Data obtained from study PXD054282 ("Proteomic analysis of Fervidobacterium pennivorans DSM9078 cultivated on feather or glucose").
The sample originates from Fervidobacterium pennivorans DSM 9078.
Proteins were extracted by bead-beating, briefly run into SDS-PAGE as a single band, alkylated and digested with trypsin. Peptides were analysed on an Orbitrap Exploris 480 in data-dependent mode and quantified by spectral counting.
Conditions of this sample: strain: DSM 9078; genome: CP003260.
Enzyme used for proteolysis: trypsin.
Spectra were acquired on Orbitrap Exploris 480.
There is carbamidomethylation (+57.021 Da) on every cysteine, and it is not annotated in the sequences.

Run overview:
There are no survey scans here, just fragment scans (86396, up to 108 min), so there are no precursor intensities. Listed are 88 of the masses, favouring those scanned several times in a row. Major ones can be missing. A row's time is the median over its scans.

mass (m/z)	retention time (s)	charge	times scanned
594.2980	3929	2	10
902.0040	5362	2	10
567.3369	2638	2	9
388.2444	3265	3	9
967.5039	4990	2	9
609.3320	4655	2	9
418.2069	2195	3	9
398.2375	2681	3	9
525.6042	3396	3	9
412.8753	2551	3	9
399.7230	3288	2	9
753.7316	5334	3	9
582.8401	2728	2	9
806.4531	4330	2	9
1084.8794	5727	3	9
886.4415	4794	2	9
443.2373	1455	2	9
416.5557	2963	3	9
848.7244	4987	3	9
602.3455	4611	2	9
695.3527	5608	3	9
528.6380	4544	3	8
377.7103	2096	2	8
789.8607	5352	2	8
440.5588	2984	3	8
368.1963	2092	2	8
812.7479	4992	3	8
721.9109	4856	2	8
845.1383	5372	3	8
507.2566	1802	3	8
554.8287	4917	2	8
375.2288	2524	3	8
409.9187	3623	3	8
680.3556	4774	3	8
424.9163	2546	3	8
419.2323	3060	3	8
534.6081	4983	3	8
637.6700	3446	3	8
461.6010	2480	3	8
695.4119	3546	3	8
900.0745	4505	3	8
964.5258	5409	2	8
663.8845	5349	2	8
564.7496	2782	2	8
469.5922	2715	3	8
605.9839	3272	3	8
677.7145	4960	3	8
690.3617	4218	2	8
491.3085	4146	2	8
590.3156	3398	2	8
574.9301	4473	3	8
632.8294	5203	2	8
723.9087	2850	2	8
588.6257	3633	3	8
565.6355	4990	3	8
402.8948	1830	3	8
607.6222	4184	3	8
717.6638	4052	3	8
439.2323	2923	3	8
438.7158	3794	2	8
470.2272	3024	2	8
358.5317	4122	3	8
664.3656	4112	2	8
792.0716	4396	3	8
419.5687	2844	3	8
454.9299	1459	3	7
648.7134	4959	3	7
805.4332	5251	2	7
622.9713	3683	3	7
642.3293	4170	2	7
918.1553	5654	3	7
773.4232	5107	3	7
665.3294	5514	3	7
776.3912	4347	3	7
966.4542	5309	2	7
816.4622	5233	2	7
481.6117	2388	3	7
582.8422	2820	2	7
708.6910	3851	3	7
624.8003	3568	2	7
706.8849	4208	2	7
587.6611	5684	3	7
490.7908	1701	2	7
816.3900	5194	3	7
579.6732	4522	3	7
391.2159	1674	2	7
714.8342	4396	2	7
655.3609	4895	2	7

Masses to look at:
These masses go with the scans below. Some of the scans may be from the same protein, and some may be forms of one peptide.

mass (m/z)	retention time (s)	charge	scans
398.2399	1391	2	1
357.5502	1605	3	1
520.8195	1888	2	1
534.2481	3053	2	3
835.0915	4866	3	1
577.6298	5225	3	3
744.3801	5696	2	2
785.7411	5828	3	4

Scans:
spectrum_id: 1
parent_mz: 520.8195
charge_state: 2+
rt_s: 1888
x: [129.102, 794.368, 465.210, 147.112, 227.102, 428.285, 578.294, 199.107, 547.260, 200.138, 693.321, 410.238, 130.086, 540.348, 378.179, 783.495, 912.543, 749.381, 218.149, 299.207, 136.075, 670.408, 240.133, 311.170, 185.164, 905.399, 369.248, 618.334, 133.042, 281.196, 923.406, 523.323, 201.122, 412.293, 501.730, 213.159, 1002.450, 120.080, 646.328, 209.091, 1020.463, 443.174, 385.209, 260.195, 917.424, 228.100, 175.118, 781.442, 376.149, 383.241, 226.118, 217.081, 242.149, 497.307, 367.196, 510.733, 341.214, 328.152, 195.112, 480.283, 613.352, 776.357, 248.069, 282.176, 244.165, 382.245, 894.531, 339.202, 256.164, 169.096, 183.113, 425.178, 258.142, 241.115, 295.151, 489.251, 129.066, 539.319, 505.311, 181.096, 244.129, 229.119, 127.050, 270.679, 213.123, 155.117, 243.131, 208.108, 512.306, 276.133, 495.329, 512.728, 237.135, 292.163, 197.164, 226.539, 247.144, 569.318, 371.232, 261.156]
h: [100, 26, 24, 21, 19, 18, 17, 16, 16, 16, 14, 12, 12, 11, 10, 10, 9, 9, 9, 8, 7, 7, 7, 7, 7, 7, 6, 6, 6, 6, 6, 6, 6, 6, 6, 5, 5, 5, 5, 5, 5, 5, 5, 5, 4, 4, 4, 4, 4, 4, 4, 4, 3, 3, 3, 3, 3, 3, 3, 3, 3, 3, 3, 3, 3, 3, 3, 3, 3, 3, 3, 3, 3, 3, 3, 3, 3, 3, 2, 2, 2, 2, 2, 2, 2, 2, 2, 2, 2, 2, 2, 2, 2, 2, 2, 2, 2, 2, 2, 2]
Assigned peaks:
y(1) +K: 147.112
y(2) +L: 260.195
y(4) +PA: 428.285
y(6) +LE: 670.408
y(7) +I: 783.495
y(8) +E: 912.543
b(2) +KE: 258.142
b(3) +I: 371.232
b(5) +LE: 613.352
b(7) +PA: 781.442
b(8) +L: 894.531
y(1)-H2O: 129.102
y(1)-NH3: 130.086
y(5)-H2O: 539.319
y(7)-H2O 2+: 383.241
b(2)-H2O: 240.133
b(2)-NH3: 241.115
parent-NH3 2+: 512.306
Rank 1: KEILEPALK
Probability correct: 0.99
Source protein: ABC-type dipeptide/oligopeptide/nickel transport system, permease component (Ferpe_1460, H9UDD6)
Another precursor seems to contribute: AKVLQPETDLSCAK/3 at m/z 520.61, with b(2) 200.138, y(2) 218.149, b(3) 299.207, y(3) 378.179, b(4) 412.293, y(4) 465.210, b(5) 540.348, y(5) 578.294, y(6) 693.321, y(7) 794.368, y(8) 923.406, y(9) 1020.463

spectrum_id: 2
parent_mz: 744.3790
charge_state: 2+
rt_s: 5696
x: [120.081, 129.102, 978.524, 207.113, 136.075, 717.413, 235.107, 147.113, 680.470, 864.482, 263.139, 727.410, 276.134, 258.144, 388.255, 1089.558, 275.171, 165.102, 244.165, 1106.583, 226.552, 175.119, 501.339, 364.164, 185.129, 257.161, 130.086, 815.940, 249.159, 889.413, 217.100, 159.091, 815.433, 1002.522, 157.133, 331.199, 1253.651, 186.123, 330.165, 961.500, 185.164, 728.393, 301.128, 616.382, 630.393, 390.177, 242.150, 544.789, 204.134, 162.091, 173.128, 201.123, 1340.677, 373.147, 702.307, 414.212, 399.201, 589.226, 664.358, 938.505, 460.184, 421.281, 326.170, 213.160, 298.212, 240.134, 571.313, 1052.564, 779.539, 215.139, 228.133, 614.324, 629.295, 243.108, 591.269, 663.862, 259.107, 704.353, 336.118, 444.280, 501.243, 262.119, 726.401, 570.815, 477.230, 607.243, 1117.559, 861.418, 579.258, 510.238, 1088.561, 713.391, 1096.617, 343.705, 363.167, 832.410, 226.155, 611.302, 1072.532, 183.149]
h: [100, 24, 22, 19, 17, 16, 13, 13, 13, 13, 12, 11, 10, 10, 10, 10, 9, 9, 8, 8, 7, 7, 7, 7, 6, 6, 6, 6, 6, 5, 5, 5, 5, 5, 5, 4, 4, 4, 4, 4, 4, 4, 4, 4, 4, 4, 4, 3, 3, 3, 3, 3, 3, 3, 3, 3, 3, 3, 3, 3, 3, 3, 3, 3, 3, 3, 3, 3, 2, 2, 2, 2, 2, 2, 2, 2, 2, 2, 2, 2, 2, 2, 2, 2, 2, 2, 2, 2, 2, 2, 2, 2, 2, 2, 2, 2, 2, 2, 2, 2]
Assigned peaks:
y(1) +K: 147.113
y(2) +Q: 275.171
y(3) +L: 388.255
y(4) +L: 501.339
y(6) +SE: 717.413
y(7) +F: 864.482
y(8) +N: 978.524
y(9) +Q: 1106.583
y(10) +F: 1253.651
y(11) +S: 1340.677
b(2) +FS: 235.107
b(4) +FQ: 510.238
y(1)-H2O: 129.102
y(1)-NH3: 130.086
y(2)-H2O: 257.161
y(2)-NH3: 258.144
y(8)-NH3: 961.500
y(9)-NH3: 1089.558
y(9)-H2O 2+: 544.789
b(2)-H2O: 217.100
b(3)-H2O: 364.164
a(2): 207.113
int LQ: 242.150
int QN: 243.108
int NF: 262.119
int FQ: 276.134
int SEL: 330.165
int SFQ: 363.167
int FQN: 390.177
int FSEL: 477.230
imm F: 120.081
Rank 1: FSFQNFSELLQK
Probability correct: 0.99
Source protein: ABC-type dipeptide/oligopeptide/nickel transport system, permease component (Ferpe_1460, H9UDD6)

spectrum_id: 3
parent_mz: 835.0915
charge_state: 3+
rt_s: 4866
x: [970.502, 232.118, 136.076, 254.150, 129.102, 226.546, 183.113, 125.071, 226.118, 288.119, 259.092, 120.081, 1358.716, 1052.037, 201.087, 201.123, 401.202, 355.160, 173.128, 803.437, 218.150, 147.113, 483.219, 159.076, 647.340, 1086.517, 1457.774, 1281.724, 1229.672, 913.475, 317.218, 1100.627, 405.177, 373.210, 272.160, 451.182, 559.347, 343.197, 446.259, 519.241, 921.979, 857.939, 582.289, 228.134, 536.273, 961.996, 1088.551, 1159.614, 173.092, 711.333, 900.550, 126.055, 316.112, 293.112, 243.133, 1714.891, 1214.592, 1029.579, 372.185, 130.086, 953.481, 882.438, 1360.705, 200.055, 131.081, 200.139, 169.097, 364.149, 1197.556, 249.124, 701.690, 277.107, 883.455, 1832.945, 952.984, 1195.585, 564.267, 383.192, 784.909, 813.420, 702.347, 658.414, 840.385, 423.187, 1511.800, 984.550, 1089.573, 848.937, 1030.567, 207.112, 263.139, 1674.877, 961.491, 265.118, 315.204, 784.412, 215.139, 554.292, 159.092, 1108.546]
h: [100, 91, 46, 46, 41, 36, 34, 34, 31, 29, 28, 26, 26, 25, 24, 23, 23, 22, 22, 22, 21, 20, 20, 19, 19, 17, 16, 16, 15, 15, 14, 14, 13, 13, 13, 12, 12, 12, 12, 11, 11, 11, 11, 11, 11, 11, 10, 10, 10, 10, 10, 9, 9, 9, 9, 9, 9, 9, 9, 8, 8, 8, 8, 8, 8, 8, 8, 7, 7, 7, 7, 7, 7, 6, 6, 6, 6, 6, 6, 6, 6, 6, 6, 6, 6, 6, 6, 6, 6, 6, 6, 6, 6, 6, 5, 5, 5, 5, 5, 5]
Assigned peaks:
y(1) +K: 147.113
y(2) +A: 218.150
y(3) +V: 317.218
y(4) +E: 446.259
y(5) +L: 559.347
y(6) +V: 658.414
y(8) +NK: 900.550
y(9) +E: 1029.579
y(10) +A: 1100.627
y(11) +E: 1229.672
y(12) +E: 1358.716
y(13) +V: 1457.774
y(15) +EQ: 1714.891
y(15) 2+: 857.939
y(16) 2+ +Q: 921.979
y(17) 2+ +P: 970.502
y(18) 2+ +Y: 1052.037
y(21) 2+ +SAE: 1195.585
b(2) +LS: 201.123
b(3) +A: 272.160
b(4) +E: 401.202
b(5) +Y: 564.267
y(1)-H2O: 129.102
y(1)-NH3: 130.086
y(2)-H2O: 200.139
y(14)-H2O 2+: 784.412
y(14)-NH3 2+: 784.909
y(15)-H2O 2+: 848.937
y(16)-NH3 2+: 913.475
y(17)-H2O 2+: 961.491
y(17)-NH3 2+: 961.996
b(2)-H2O: 183.113
b(3)-H2O: 254.150
b(4)-H2O: 383.192
a(2): 173.128
a(4): 373.210
a(5): 536.273
int SA-CO: 131.081
int SA: 159.076
int AE-CO: 173.092
int AE: 201.087
int LE-CO: 215.139
int PQ: 226.118
int QV: 228.134
int LE: 243.133
int EE: 259.092
int EY-CO: 265.118
int SAE: 288.119
int EY: 293.112
int PQE: 355.160
int AEY: 364.149
int ENK: 372.185
int SAEY: 451.182
int PQEQ: 483.219
int PQEQV: 582.289
int PQEQVE: 711.333
imm Y: 136.076
Rank 1: LSAEYPQEQVEEAENKVLEVAK
Probability correct: 0.99
Source protein: ABC-type dipeptide/oligopeptide/nickel transport system, permease component (Ferpe_1460, H9UDD6)

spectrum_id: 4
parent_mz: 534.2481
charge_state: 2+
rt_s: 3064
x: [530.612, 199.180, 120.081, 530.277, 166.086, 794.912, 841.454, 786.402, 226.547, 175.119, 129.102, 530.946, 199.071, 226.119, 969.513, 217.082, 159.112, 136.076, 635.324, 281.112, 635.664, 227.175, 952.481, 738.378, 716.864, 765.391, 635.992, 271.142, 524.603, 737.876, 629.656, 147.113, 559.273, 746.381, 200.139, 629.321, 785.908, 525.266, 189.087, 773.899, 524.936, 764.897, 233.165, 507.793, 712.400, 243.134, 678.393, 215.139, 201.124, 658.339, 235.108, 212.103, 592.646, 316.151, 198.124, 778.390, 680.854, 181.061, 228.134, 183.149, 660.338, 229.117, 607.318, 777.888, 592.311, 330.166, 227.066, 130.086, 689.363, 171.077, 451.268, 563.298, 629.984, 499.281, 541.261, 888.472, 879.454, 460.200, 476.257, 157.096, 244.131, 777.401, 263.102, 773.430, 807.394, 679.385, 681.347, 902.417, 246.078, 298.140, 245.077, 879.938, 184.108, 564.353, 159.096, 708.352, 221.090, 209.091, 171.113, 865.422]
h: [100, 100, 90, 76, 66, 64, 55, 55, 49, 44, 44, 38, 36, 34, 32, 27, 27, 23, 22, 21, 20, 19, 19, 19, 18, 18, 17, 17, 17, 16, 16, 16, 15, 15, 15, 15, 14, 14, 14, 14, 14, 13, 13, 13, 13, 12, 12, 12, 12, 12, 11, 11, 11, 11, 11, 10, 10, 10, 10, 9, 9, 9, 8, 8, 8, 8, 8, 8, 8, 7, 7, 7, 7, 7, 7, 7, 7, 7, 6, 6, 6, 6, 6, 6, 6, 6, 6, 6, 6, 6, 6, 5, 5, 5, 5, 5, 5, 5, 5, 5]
Assigned peaks:
y(1) +F: 166.086
y(2) +D: 281.112
b(2) +DK: 244.131
b(4) +SE: 460.200
b(5) +V: 559.273
b(6) +V: 658.339
b(8) +ED: 902.417
y(2)-H2O: 263.102
b(2)-H2O: 226.119
b(5)-H2O: 541.261
imm F: 120.081
Rank 1: DKSEVVEDF
Probability correct: 0.80
Alternative assignments: something unlisted, probability 0.20
Source protein: ABC-type dipeptide/oligopeptide/nickel transport system, permease component (Ferpe_1460, H9UDD6), if the peptide is right

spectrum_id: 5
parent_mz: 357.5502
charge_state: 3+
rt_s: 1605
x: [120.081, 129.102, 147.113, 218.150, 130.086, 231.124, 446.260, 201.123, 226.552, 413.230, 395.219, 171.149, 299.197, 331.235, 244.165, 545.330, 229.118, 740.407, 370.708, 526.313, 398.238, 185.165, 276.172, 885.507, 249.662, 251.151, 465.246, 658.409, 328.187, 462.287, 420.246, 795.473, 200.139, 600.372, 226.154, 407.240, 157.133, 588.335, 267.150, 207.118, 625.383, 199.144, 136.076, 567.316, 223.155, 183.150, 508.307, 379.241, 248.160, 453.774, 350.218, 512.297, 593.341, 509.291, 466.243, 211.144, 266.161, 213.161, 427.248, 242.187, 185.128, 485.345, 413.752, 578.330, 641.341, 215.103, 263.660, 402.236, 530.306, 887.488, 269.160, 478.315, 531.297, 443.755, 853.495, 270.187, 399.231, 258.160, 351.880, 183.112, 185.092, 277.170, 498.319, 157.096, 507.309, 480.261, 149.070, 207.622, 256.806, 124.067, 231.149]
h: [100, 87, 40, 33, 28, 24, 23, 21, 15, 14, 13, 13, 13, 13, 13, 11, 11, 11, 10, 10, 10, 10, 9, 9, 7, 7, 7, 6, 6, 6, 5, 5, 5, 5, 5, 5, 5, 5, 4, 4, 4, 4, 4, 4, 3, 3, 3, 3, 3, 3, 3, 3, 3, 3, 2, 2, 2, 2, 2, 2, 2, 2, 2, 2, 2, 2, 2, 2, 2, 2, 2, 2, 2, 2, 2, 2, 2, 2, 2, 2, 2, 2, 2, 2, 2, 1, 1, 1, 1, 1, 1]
Assigned peaks:
y(1) +K: 147.113
y(2) +A: 218.150
y(3) +I: 331.235
y(4) +D: 446.260
y(5) +V: 545.330
y(6) +L: 658.409
y(7) +H: 795.473
y(7) 2+: 398.238
y(8) 2+ +K: 462.287
b(2) +FK: 276.172
b(3) +H: 413.230
b(3) 2+: 207.118
b(4) +L: 526.313
b(4) 2+: 263.660
b(5) +V: 625.383
b(6) +D: 740.407
b(6) 2+: 370.708
b(7) +I: 853.495
b(7) 2+: 427.248
y(1)-H2O: 129.102
y(1)-NH3: 130.086
y(2)-H2O: 200.139
y(2)-NH3: 201.123
y(8)-NH3 2+: 453.774
b(2)-H2O: 258.160
b(3)-H2O: 395.219
b(4)-H2O: 508.307
b(4)-NH3: 509.291
a(4): 498.319
parent-NH3 3+: 351.880
int IA-CO: 157.133
int IA: 185.128
int LV-CO: 185.165
int LV: 213.161
int VD: 215.103
int HL-CO: 223.155
int DI: 229.118
int HL: 251.151
int KH: 266.161
int LVD: 328.187
int HLV: 350.218
int HLVD: 465.246
int KHLV: 478.315
imm F: 120.081
b(3) 2+ isotope: 207.622
Rank 1: FKHLVDIAK
Probability correct: 0.99
Source protein: ABC-type dipeptide/oligopeptide/nickel transport system, permease component (Ferpe_1460, H9UDD6)

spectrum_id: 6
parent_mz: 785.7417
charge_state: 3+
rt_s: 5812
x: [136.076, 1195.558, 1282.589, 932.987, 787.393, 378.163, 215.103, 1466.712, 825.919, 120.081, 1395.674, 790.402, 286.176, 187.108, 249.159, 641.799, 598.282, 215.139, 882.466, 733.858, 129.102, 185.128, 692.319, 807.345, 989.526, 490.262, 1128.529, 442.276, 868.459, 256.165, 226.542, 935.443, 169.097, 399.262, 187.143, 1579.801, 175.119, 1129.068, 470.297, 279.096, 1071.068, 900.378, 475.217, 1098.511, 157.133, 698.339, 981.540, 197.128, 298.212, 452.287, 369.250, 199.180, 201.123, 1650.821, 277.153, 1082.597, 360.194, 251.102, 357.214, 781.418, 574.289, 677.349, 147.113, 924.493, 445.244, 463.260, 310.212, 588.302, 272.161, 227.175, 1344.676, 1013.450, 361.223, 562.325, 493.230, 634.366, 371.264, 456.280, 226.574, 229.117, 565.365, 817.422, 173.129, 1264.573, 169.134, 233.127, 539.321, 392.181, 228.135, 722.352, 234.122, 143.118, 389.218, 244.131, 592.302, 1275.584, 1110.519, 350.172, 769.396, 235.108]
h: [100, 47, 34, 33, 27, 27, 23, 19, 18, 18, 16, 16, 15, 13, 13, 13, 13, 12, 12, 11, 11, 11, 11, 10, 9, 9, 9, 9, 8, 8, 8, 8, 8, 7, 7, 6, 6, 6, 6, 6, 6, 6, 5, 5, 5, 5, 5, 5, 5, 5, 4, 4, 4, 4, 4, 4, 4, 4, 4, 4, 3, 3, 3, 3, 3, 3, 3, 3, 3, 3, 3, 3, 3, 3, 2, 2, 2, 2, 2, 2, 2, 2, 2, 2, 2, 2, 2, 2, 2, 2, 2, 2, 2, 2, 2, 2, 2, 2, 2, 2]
Assigned peaks:
y(1) +R: 175.119
y(3) +VS: 361.223
y(4) +E: 490.262
y(6) +SD: 692.319
y(7) +D: 807.345
y(8) +K: 935.443
y(9) +Y: 1098.511
y(10) +P: 1195.558
y(10) 2+: 598.282
y(11) +S: 1282.589
y(11) 2+: 641.799
y(12) +L: 1395.674
y(12) 2+: 698.339
y(13) +A: 1466.712
y(13) 2+: 733.858
y(14) +I: 1579.801
y(14) 2+: 790.402
y(15) +A: 1650.821
y(15) 2+: 825.919
y(16) 2+ +L: 882.466
y(17) 2+ +T: 932.987
y(18) 2+ +I: 989.526
y(19) 2+ +Y: 1071.068
b(2) +VD: 215.103
b(3) +Y: 378.163
b(5) +IT: 592.302
y(11)-H2O: 1264.573
b(5)-H2O: 574.289
a(2): 187.108
a(3): 350.172
int LA-CO: 157.133
int LS-CO: 173.129
int LA: 185.128
int IT-CO: 187.143
int IT-H2O: 197.128
int LS: 201.123
int IT: 215.139
int EV: 229.117
int KD: 244.131
int YI-CO: 249.159
int DY-CO: 251.102
int AIA: 256.165
int ALS: 272.161
int YI: 277.153
int DY: 279.096
int TLA: 286.176
int LAI: 298.212
int LAIA: 369.250
int PYK: 389.218
int DYI: 392.181
int ITLA: 399.262
int DYIT: 493.230
imm Y: 136.076
Rank 1: VDYITLAIALSPYKDSDEVSR
Probability correct: 0.99
Source protein: ABC-type dipeptide/oligopeptide/nickel transport system, permease component (Ferpe_1460, H9UDD6)

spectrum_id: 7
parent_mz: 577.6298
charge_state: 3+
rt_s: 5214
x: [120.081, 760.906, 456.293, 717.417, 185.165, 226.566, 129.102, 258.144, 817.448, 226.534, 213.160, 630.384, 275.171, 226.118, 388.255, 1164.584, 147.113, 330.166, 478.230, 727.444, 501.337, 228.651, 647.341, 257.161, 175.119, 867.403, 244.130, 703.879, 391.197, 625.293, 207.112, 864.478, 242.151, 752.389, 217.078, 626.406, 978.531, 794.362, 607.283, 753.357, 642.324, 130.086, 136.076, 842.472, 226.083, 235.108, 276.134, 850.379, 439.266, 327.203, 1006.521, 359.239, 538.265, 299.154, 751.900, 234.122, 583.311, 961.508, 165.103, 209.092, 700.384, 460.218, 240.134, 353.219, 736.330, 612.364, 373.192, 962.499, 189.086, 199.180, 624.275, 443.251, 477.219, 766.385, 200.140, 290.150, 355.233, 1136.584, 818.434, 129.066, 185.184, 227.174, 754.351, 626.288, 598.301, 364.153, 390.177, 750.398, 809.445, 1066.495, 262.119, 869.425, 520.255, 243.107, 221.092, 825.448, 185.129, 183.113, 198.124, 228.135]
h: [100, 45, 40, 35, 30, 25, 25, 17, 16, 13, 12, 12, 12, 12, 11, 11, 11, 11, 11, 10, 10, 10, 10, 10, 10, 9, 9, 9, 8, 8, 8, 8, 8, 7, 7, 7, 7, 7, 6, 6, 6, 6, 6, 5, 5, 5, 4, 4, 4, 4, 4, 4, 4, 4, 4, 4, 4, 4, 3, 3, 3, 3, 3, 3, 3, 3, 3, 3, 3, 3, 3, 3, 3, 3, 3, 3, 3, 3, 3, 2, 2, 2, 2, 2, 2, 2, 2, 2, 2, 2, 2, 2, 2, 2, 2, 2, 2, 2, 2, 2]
Relative to scan 2, the neutral mass is about 243.12 Da heavier. Recurring here: scan 2's y(1), y(2), y(3), y(4), y(6), y(7) and y(8). Shifted by that mass: scan 2's b(2) to 478.230 (b(4) here), b(4) to 753.357 (b(6) here).
Assigned peaks:
y(1) +K: 147.113
y(2) +Q: 275.171
y(3) +L: 388.255
y(4) +L: 501.337
y(5) +E: 630.384
y(6) +S: 717.417
y(7) +F: 864.478
y(8) +N: 978.531
b(2) +DK: 244.130
b(3) +F: 391.197
b(4) +S: 478.230
b(5) +F: 625.293
b(6) +Q: 753.357
b(7) +N: 867.403
y(1)-H2O: 129.102
y(1)-NH3: 130.086
y(2)-H2O: 257.161
y(2)-NH3: 258.144
y(5)-H2O: 612.364
y(6)-NH3: 700.384
y(8)-NH3: 961.508
b(2)-H2O: 226.118
b(3)-H2O: 373.192
b(4)-H2O: 460.218
b(5)-H2O: 607.283
b(6)-NH3: 736.330
b(7)-NH3: 850.379
int SEL: 330.166
int LLQ: 355.233
int FSE: 364.153
int FQN: 390.177
int SELL: 443.251
imm F: 120.081
Rank 1: DKFSFQNFSELLQK
Probability correct: 0.99
Source protein: ABC-type dipeptide/oligopeptide/nickel transport system, permease component (Ferpe_1460, H9UDD6)

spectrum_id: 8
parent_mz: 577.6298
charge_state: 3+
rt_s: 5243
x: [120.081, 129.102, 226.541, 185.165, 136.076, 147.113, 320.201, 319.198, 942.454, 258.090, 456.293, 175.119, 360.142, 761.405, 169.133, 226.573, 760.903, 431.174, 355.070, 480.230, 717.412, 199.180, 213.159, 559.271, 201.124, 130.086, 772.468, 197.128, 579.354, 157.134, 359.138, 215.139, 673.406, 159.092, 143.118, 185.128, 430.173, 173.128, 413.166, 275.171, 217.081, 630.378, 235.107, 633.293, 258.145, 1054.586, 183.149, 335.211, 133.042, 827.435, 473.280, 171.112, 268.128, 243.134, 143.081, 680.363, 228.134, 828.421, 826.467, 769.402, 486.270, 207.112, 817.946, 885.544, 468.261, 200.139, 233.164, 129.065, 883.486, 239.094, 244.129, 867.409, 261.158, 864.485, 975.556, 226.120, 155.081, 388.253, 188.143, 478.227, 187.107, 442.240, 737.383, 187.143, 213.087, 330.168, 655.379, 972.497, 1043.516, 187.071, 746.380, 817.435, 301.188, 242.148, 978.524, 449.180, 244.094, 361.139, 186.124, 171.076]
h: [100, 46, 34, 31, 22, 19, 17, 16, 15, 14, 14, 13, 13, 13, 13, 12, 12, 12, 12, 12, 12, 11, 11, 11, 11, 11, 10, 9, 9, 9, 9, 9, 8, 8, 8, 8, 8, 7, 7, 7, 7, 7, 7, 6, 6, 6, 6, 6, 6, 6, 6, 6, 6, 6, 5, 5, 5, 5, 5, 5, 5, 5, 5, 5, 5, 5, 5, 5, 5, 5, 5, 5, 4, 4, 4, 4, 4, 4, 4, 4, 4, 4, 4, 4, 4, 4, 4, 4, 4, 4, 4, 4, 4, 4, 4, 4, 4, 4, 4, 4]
Same precursor as scan 7 and at about the same time. Recurring here: that scan's b(7), y(1), y(2), y(3), y(5), y(6), y(7) and y(8).
Assigned peaks:
y(1) +K: 147.113
y(2) +Q: 275.171
y(3) +L: 388.253
y(5) +EL: 630.378
y(6) +S: 717.412
y(7) +F: 864.485
y(8) +N: 978.524
b(2) +DK: 244.129
b(4) +FS: 478.227
b(7) +FQN: 867.409
y(1)-H2O: 129.102
y(1)-NH3: 130.086
y(2)-NH3: 258.145
b(2)-H2O: 226.120
int SEL: 330.168
imm F: 120.081
Rank 1: DKFSFQNFSELLQK
Probability correct: 0.99
Source protein: ABC-type dipeptide/oligopeptide/nickel transport system, permease component (Ferpe_1460, H9UDD6)

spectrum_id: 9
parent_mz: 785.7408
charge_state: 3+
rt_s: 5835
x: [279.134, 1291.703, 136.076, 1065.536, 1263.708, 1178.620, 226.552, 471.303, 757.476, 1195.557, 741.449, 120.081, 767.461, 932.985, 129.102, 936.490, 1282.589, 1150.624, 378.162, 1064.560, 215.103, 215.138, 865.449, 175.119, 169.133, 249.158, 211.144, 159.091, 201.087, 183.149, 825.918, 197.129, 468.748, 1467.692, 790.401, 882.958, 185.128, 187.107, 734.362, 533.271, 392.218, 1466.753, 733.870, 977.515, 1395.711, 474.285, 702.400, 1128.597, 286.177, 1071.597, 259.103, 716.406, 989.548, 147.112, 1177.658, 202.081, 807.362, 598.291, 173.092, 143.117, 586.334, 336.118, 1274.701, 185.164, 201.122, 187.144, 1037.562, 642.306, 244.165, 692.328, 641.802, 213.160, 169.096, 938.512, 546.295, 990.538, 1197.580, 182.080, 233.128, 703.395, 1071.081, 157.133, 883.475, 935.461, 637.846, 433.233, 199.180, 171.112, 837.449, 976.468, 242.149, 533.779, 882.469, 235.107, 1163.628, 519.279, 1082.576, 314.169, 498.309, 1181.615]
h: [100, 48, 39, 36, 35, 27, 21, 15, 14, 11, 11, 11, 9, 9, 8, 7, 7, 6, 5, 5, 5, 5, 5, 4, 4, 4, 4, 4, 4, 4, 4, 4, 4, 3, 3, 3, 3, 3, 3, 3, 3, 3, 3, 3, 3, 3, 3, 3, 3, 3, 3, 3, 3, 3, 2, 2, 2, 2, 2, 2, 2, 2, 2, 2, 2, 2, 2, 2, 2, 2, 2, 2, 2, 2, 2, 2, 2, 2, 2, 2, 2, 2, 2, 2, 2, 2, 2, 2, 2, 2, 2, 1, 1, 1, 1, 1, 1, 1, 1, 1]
Same precursor as scan 6 and at about the same time. Recurring here: scan 6's y(11) 2+, y(13) 2+, y(14) 2+, y(15) 2+, y(16) 2+, y(17) 2+, y(18) 2+ and y(19) 2+.
Assigned peaks:
y(1) +R: 175.119
y(6): 692.328
y(7) +D: 807.362
y(8) +K: 935.461
y(10) +PY: 1195.557
y(10) 2+: 598.291
y(11) +S: 1282.589
y(11) 2+: 641.802
y(13) 2+ +AL: 733.870
y(14) 2+ +I: 790.401
y(15) 2+ +A: 825.918
y(16) 2+ +L: 882.469
y(17) 2+ +T: 932.985
y(18) 2+ +I: 989.548
y(19) 2+ +Y: 1071.081
b(2) +VD: 215.103
b(3) +Y: 378.162
a(2): 187.107
imm Y: 136.076
y(11) 2+ isotope: 642.306
Rank 1: VDYITLAIALSPYKDSDEVSR
Probability correct: 0.99
Source protein: ABC-type dipeptide/oligopeptide/nickel transport system, permease component (Ferpe_1460, H9UDD6)

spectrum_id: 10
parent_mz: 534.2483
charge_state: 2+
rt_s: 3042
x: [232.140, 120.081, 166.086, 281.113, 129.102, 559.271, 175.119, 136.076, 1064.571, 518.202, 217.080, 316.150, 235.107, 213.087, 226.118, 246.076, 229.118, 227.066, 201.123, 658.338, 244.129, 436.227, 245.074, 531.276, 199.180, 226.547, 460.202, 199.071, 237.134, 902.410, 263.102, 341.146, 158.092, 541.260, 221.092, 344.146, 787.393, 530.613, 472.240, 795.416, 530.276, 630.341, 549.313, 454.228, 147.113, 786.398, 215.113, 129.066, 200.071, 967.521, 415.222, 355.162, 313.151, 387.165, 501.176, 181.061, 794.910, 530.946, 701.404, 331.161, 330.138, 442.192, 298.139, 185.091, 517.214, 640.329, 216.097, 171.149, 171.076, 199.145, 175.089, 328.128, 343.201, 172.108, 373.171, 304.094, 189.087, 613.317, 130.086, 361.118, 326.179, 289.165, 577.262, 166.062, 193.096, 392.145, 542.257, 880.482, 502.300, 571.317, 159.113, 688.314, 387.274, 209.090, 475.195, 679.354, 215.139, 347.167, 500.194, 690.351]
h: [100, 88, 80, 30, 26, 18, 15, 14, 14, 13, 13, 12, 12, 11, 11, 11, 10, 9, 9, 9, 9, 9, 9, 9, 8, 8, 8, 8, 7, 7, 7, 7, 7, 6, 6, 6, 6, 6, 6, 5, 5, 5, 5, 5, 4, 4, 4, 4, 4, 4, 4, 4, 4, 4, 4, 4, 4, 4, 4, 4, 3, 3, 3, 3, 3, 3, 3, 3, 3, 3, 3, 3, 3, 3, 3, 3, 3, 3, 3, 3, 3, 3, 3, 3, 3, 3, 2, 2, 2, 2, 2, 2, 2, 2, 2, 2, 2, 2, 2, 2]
Assigned peaks:
y(1) +F: 166.086
y(2) +D: 281.113
b(2) +DK: 244.129
b(3) +S: 331.161
b(4) +E: 460.202
b(5) +V: 559.271
b(6) +V: 658.338
b(8) +ED: 902.410
y(2)-H2O: 263.102
y(3)-H2O: 392.145
b(2)-H2O: 226.118
b(3)-H2O: 313.151
b(4)-H2O: 442.192
b(5)-H2O: 541.260
b(6)-H2O: 640.329
a(5): 531.276
a(6): 630.341
int SEV-H2O: 298.139
int SEV: 316.150
int VED: 344.146
imm F: 120.081
Rank 1: DKSEVVEDF
Probability correct: 0.99
Source protein: ABC-type dipeptide/oligopeptide/nickel transport system, permease component (Ferpe_1460, H9UDD6)

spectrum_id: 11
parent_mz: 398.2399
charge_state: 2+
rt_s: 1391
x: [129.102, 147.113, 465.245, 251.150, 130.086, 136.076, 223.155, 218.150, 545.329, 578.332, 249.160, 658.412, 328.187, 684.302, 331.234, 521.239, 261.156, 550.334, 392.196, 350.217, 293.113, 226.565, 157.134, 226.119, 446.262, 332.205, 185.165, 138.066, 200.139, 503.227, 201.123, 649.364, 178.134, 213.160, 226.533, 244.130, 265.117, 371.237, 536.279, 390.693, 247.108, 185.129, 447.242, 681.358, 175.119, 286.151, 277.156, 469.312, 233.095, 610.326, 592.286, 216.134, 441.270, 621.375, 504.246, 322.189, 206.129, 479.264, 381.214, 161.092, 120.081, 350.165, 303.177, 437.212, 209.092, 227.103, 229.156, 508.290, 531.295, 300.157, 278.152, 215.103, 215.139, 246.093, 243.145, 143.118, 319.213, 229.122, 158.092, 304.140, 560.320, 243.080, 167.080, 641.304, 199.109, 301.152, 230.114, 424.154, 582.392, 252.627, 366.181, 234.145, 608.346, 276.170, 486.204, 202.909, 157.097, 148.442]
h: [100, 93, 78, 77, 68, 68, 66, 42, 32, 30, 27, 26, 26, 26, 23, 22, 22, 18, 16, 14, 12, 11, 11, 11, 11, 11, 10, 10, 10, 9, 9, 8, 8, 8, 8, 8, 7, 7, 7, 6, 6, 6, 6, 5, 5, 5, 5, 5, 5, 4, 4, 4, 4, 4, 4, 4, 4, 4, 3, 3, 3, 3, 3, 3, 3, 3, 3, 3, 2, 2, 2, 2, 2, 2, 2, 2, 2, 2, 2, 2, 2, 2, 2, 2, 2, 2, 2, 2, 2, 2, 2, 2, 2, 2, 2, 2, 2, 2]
Compared with scan 5, this peptide measures about 275.16 Da lighter. Shared peaks include scan 5's y(1), y(2), y(3), y(4), y(5) and y(6). Shifted by that mass: scan 5's b(4) to 251.150 (b(2) here), b(5) to 350.217 (b(3) here), b(6) to 465.245 (b(4) here), b(7) to 578.332 (b(5) here).
Assigned peaks:
y(1) +K: 147.113
y(2) +A: 218.150
y(3) +I: 331.234
y(4) +D: 446.262
y(5) +V: 545.329
y(6) +L: 658.412
b(2) +HL: 251.150
b(3) +V: 350.217
b(4) +D: 465.245
b(5) +I: 578.332
b(6) +A: 649.364
y(1)-H2O: 129.102
y(1)-NH3: 130.086
y(2)-H2O: 200.139
y(2)-NH3: 201.123
b(3)-H2O: 332.205
b(5)-H2O: 560.320
a(2): 223.155
a(5): 550.334
a(6): 621.375
int IA-CO: 157.134
int IA: 185.129
int LV-CO: 185.165
int LV: 213.160
int VD: 215.103
int DIA: 300.157
int LVD: 328.187
int LVDI: 441.270
Rank 1: HLVDIAK
Probability correct: 0.99
Source protein: ABC-type dipeptide/oligopeptide/nickel transport system, permease component (Ferpe_1460, H9UDD6)

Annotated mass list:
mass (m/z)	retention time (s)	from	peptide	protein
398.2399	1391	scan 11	HLVDIAK	ABC-type dipeptide/oligopeptide/nickel transport system, permease component (H9UDD6)
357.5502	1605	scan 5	FKHLVDIAK	ABC-type dipeptide/oligopeptide/nickel transport system, permease component (H9UDD6)
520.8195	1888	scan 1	KEILEPALK	ABC-type dipeptide/oligopeptide/nickel transport system, permease component (H9UDD6)
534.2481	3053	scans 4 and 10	DKSEVVEDF	ABC-type dipeptide/oligopeptide/nickel transport system, permease component (H9UDD6)
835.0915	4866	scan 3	LSAEYPQEQVEEAENKVLEVAK	ABC-type dipeptide/oligopeptide/nickel transport system, permease component (H9UDD6)
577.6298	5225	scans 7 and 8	DKFSFQNFSELLQK	ABC-type dipeptide/oligopeptide/nickel transport system, permease component (H9UDD6)
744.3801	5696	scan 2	FSFQNFSELLQK	ABC-type dipeptide/oligopeptide/nickel transport system, permease component (H9UDD6)
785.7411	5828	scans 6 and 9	VDYITLAIALSPYKDSDEVSR	ABC-type dipeptide/oligopeptide/nickel transport system, permease component (H9UDD6)

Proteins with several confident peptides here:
- Scans 1, 2, 3, 5, 6, 7, 8, 9, 10 and 11: 8 peptides of ABC-type dipeptide/oligopeptide/nickel transport system, permease component (Ferpe_1460, H9UDD6). These scans cover residues 187-221, 232-240, 244-265, 329-337 and 346-354 of its 828 residues. Scan 4 may belong here too.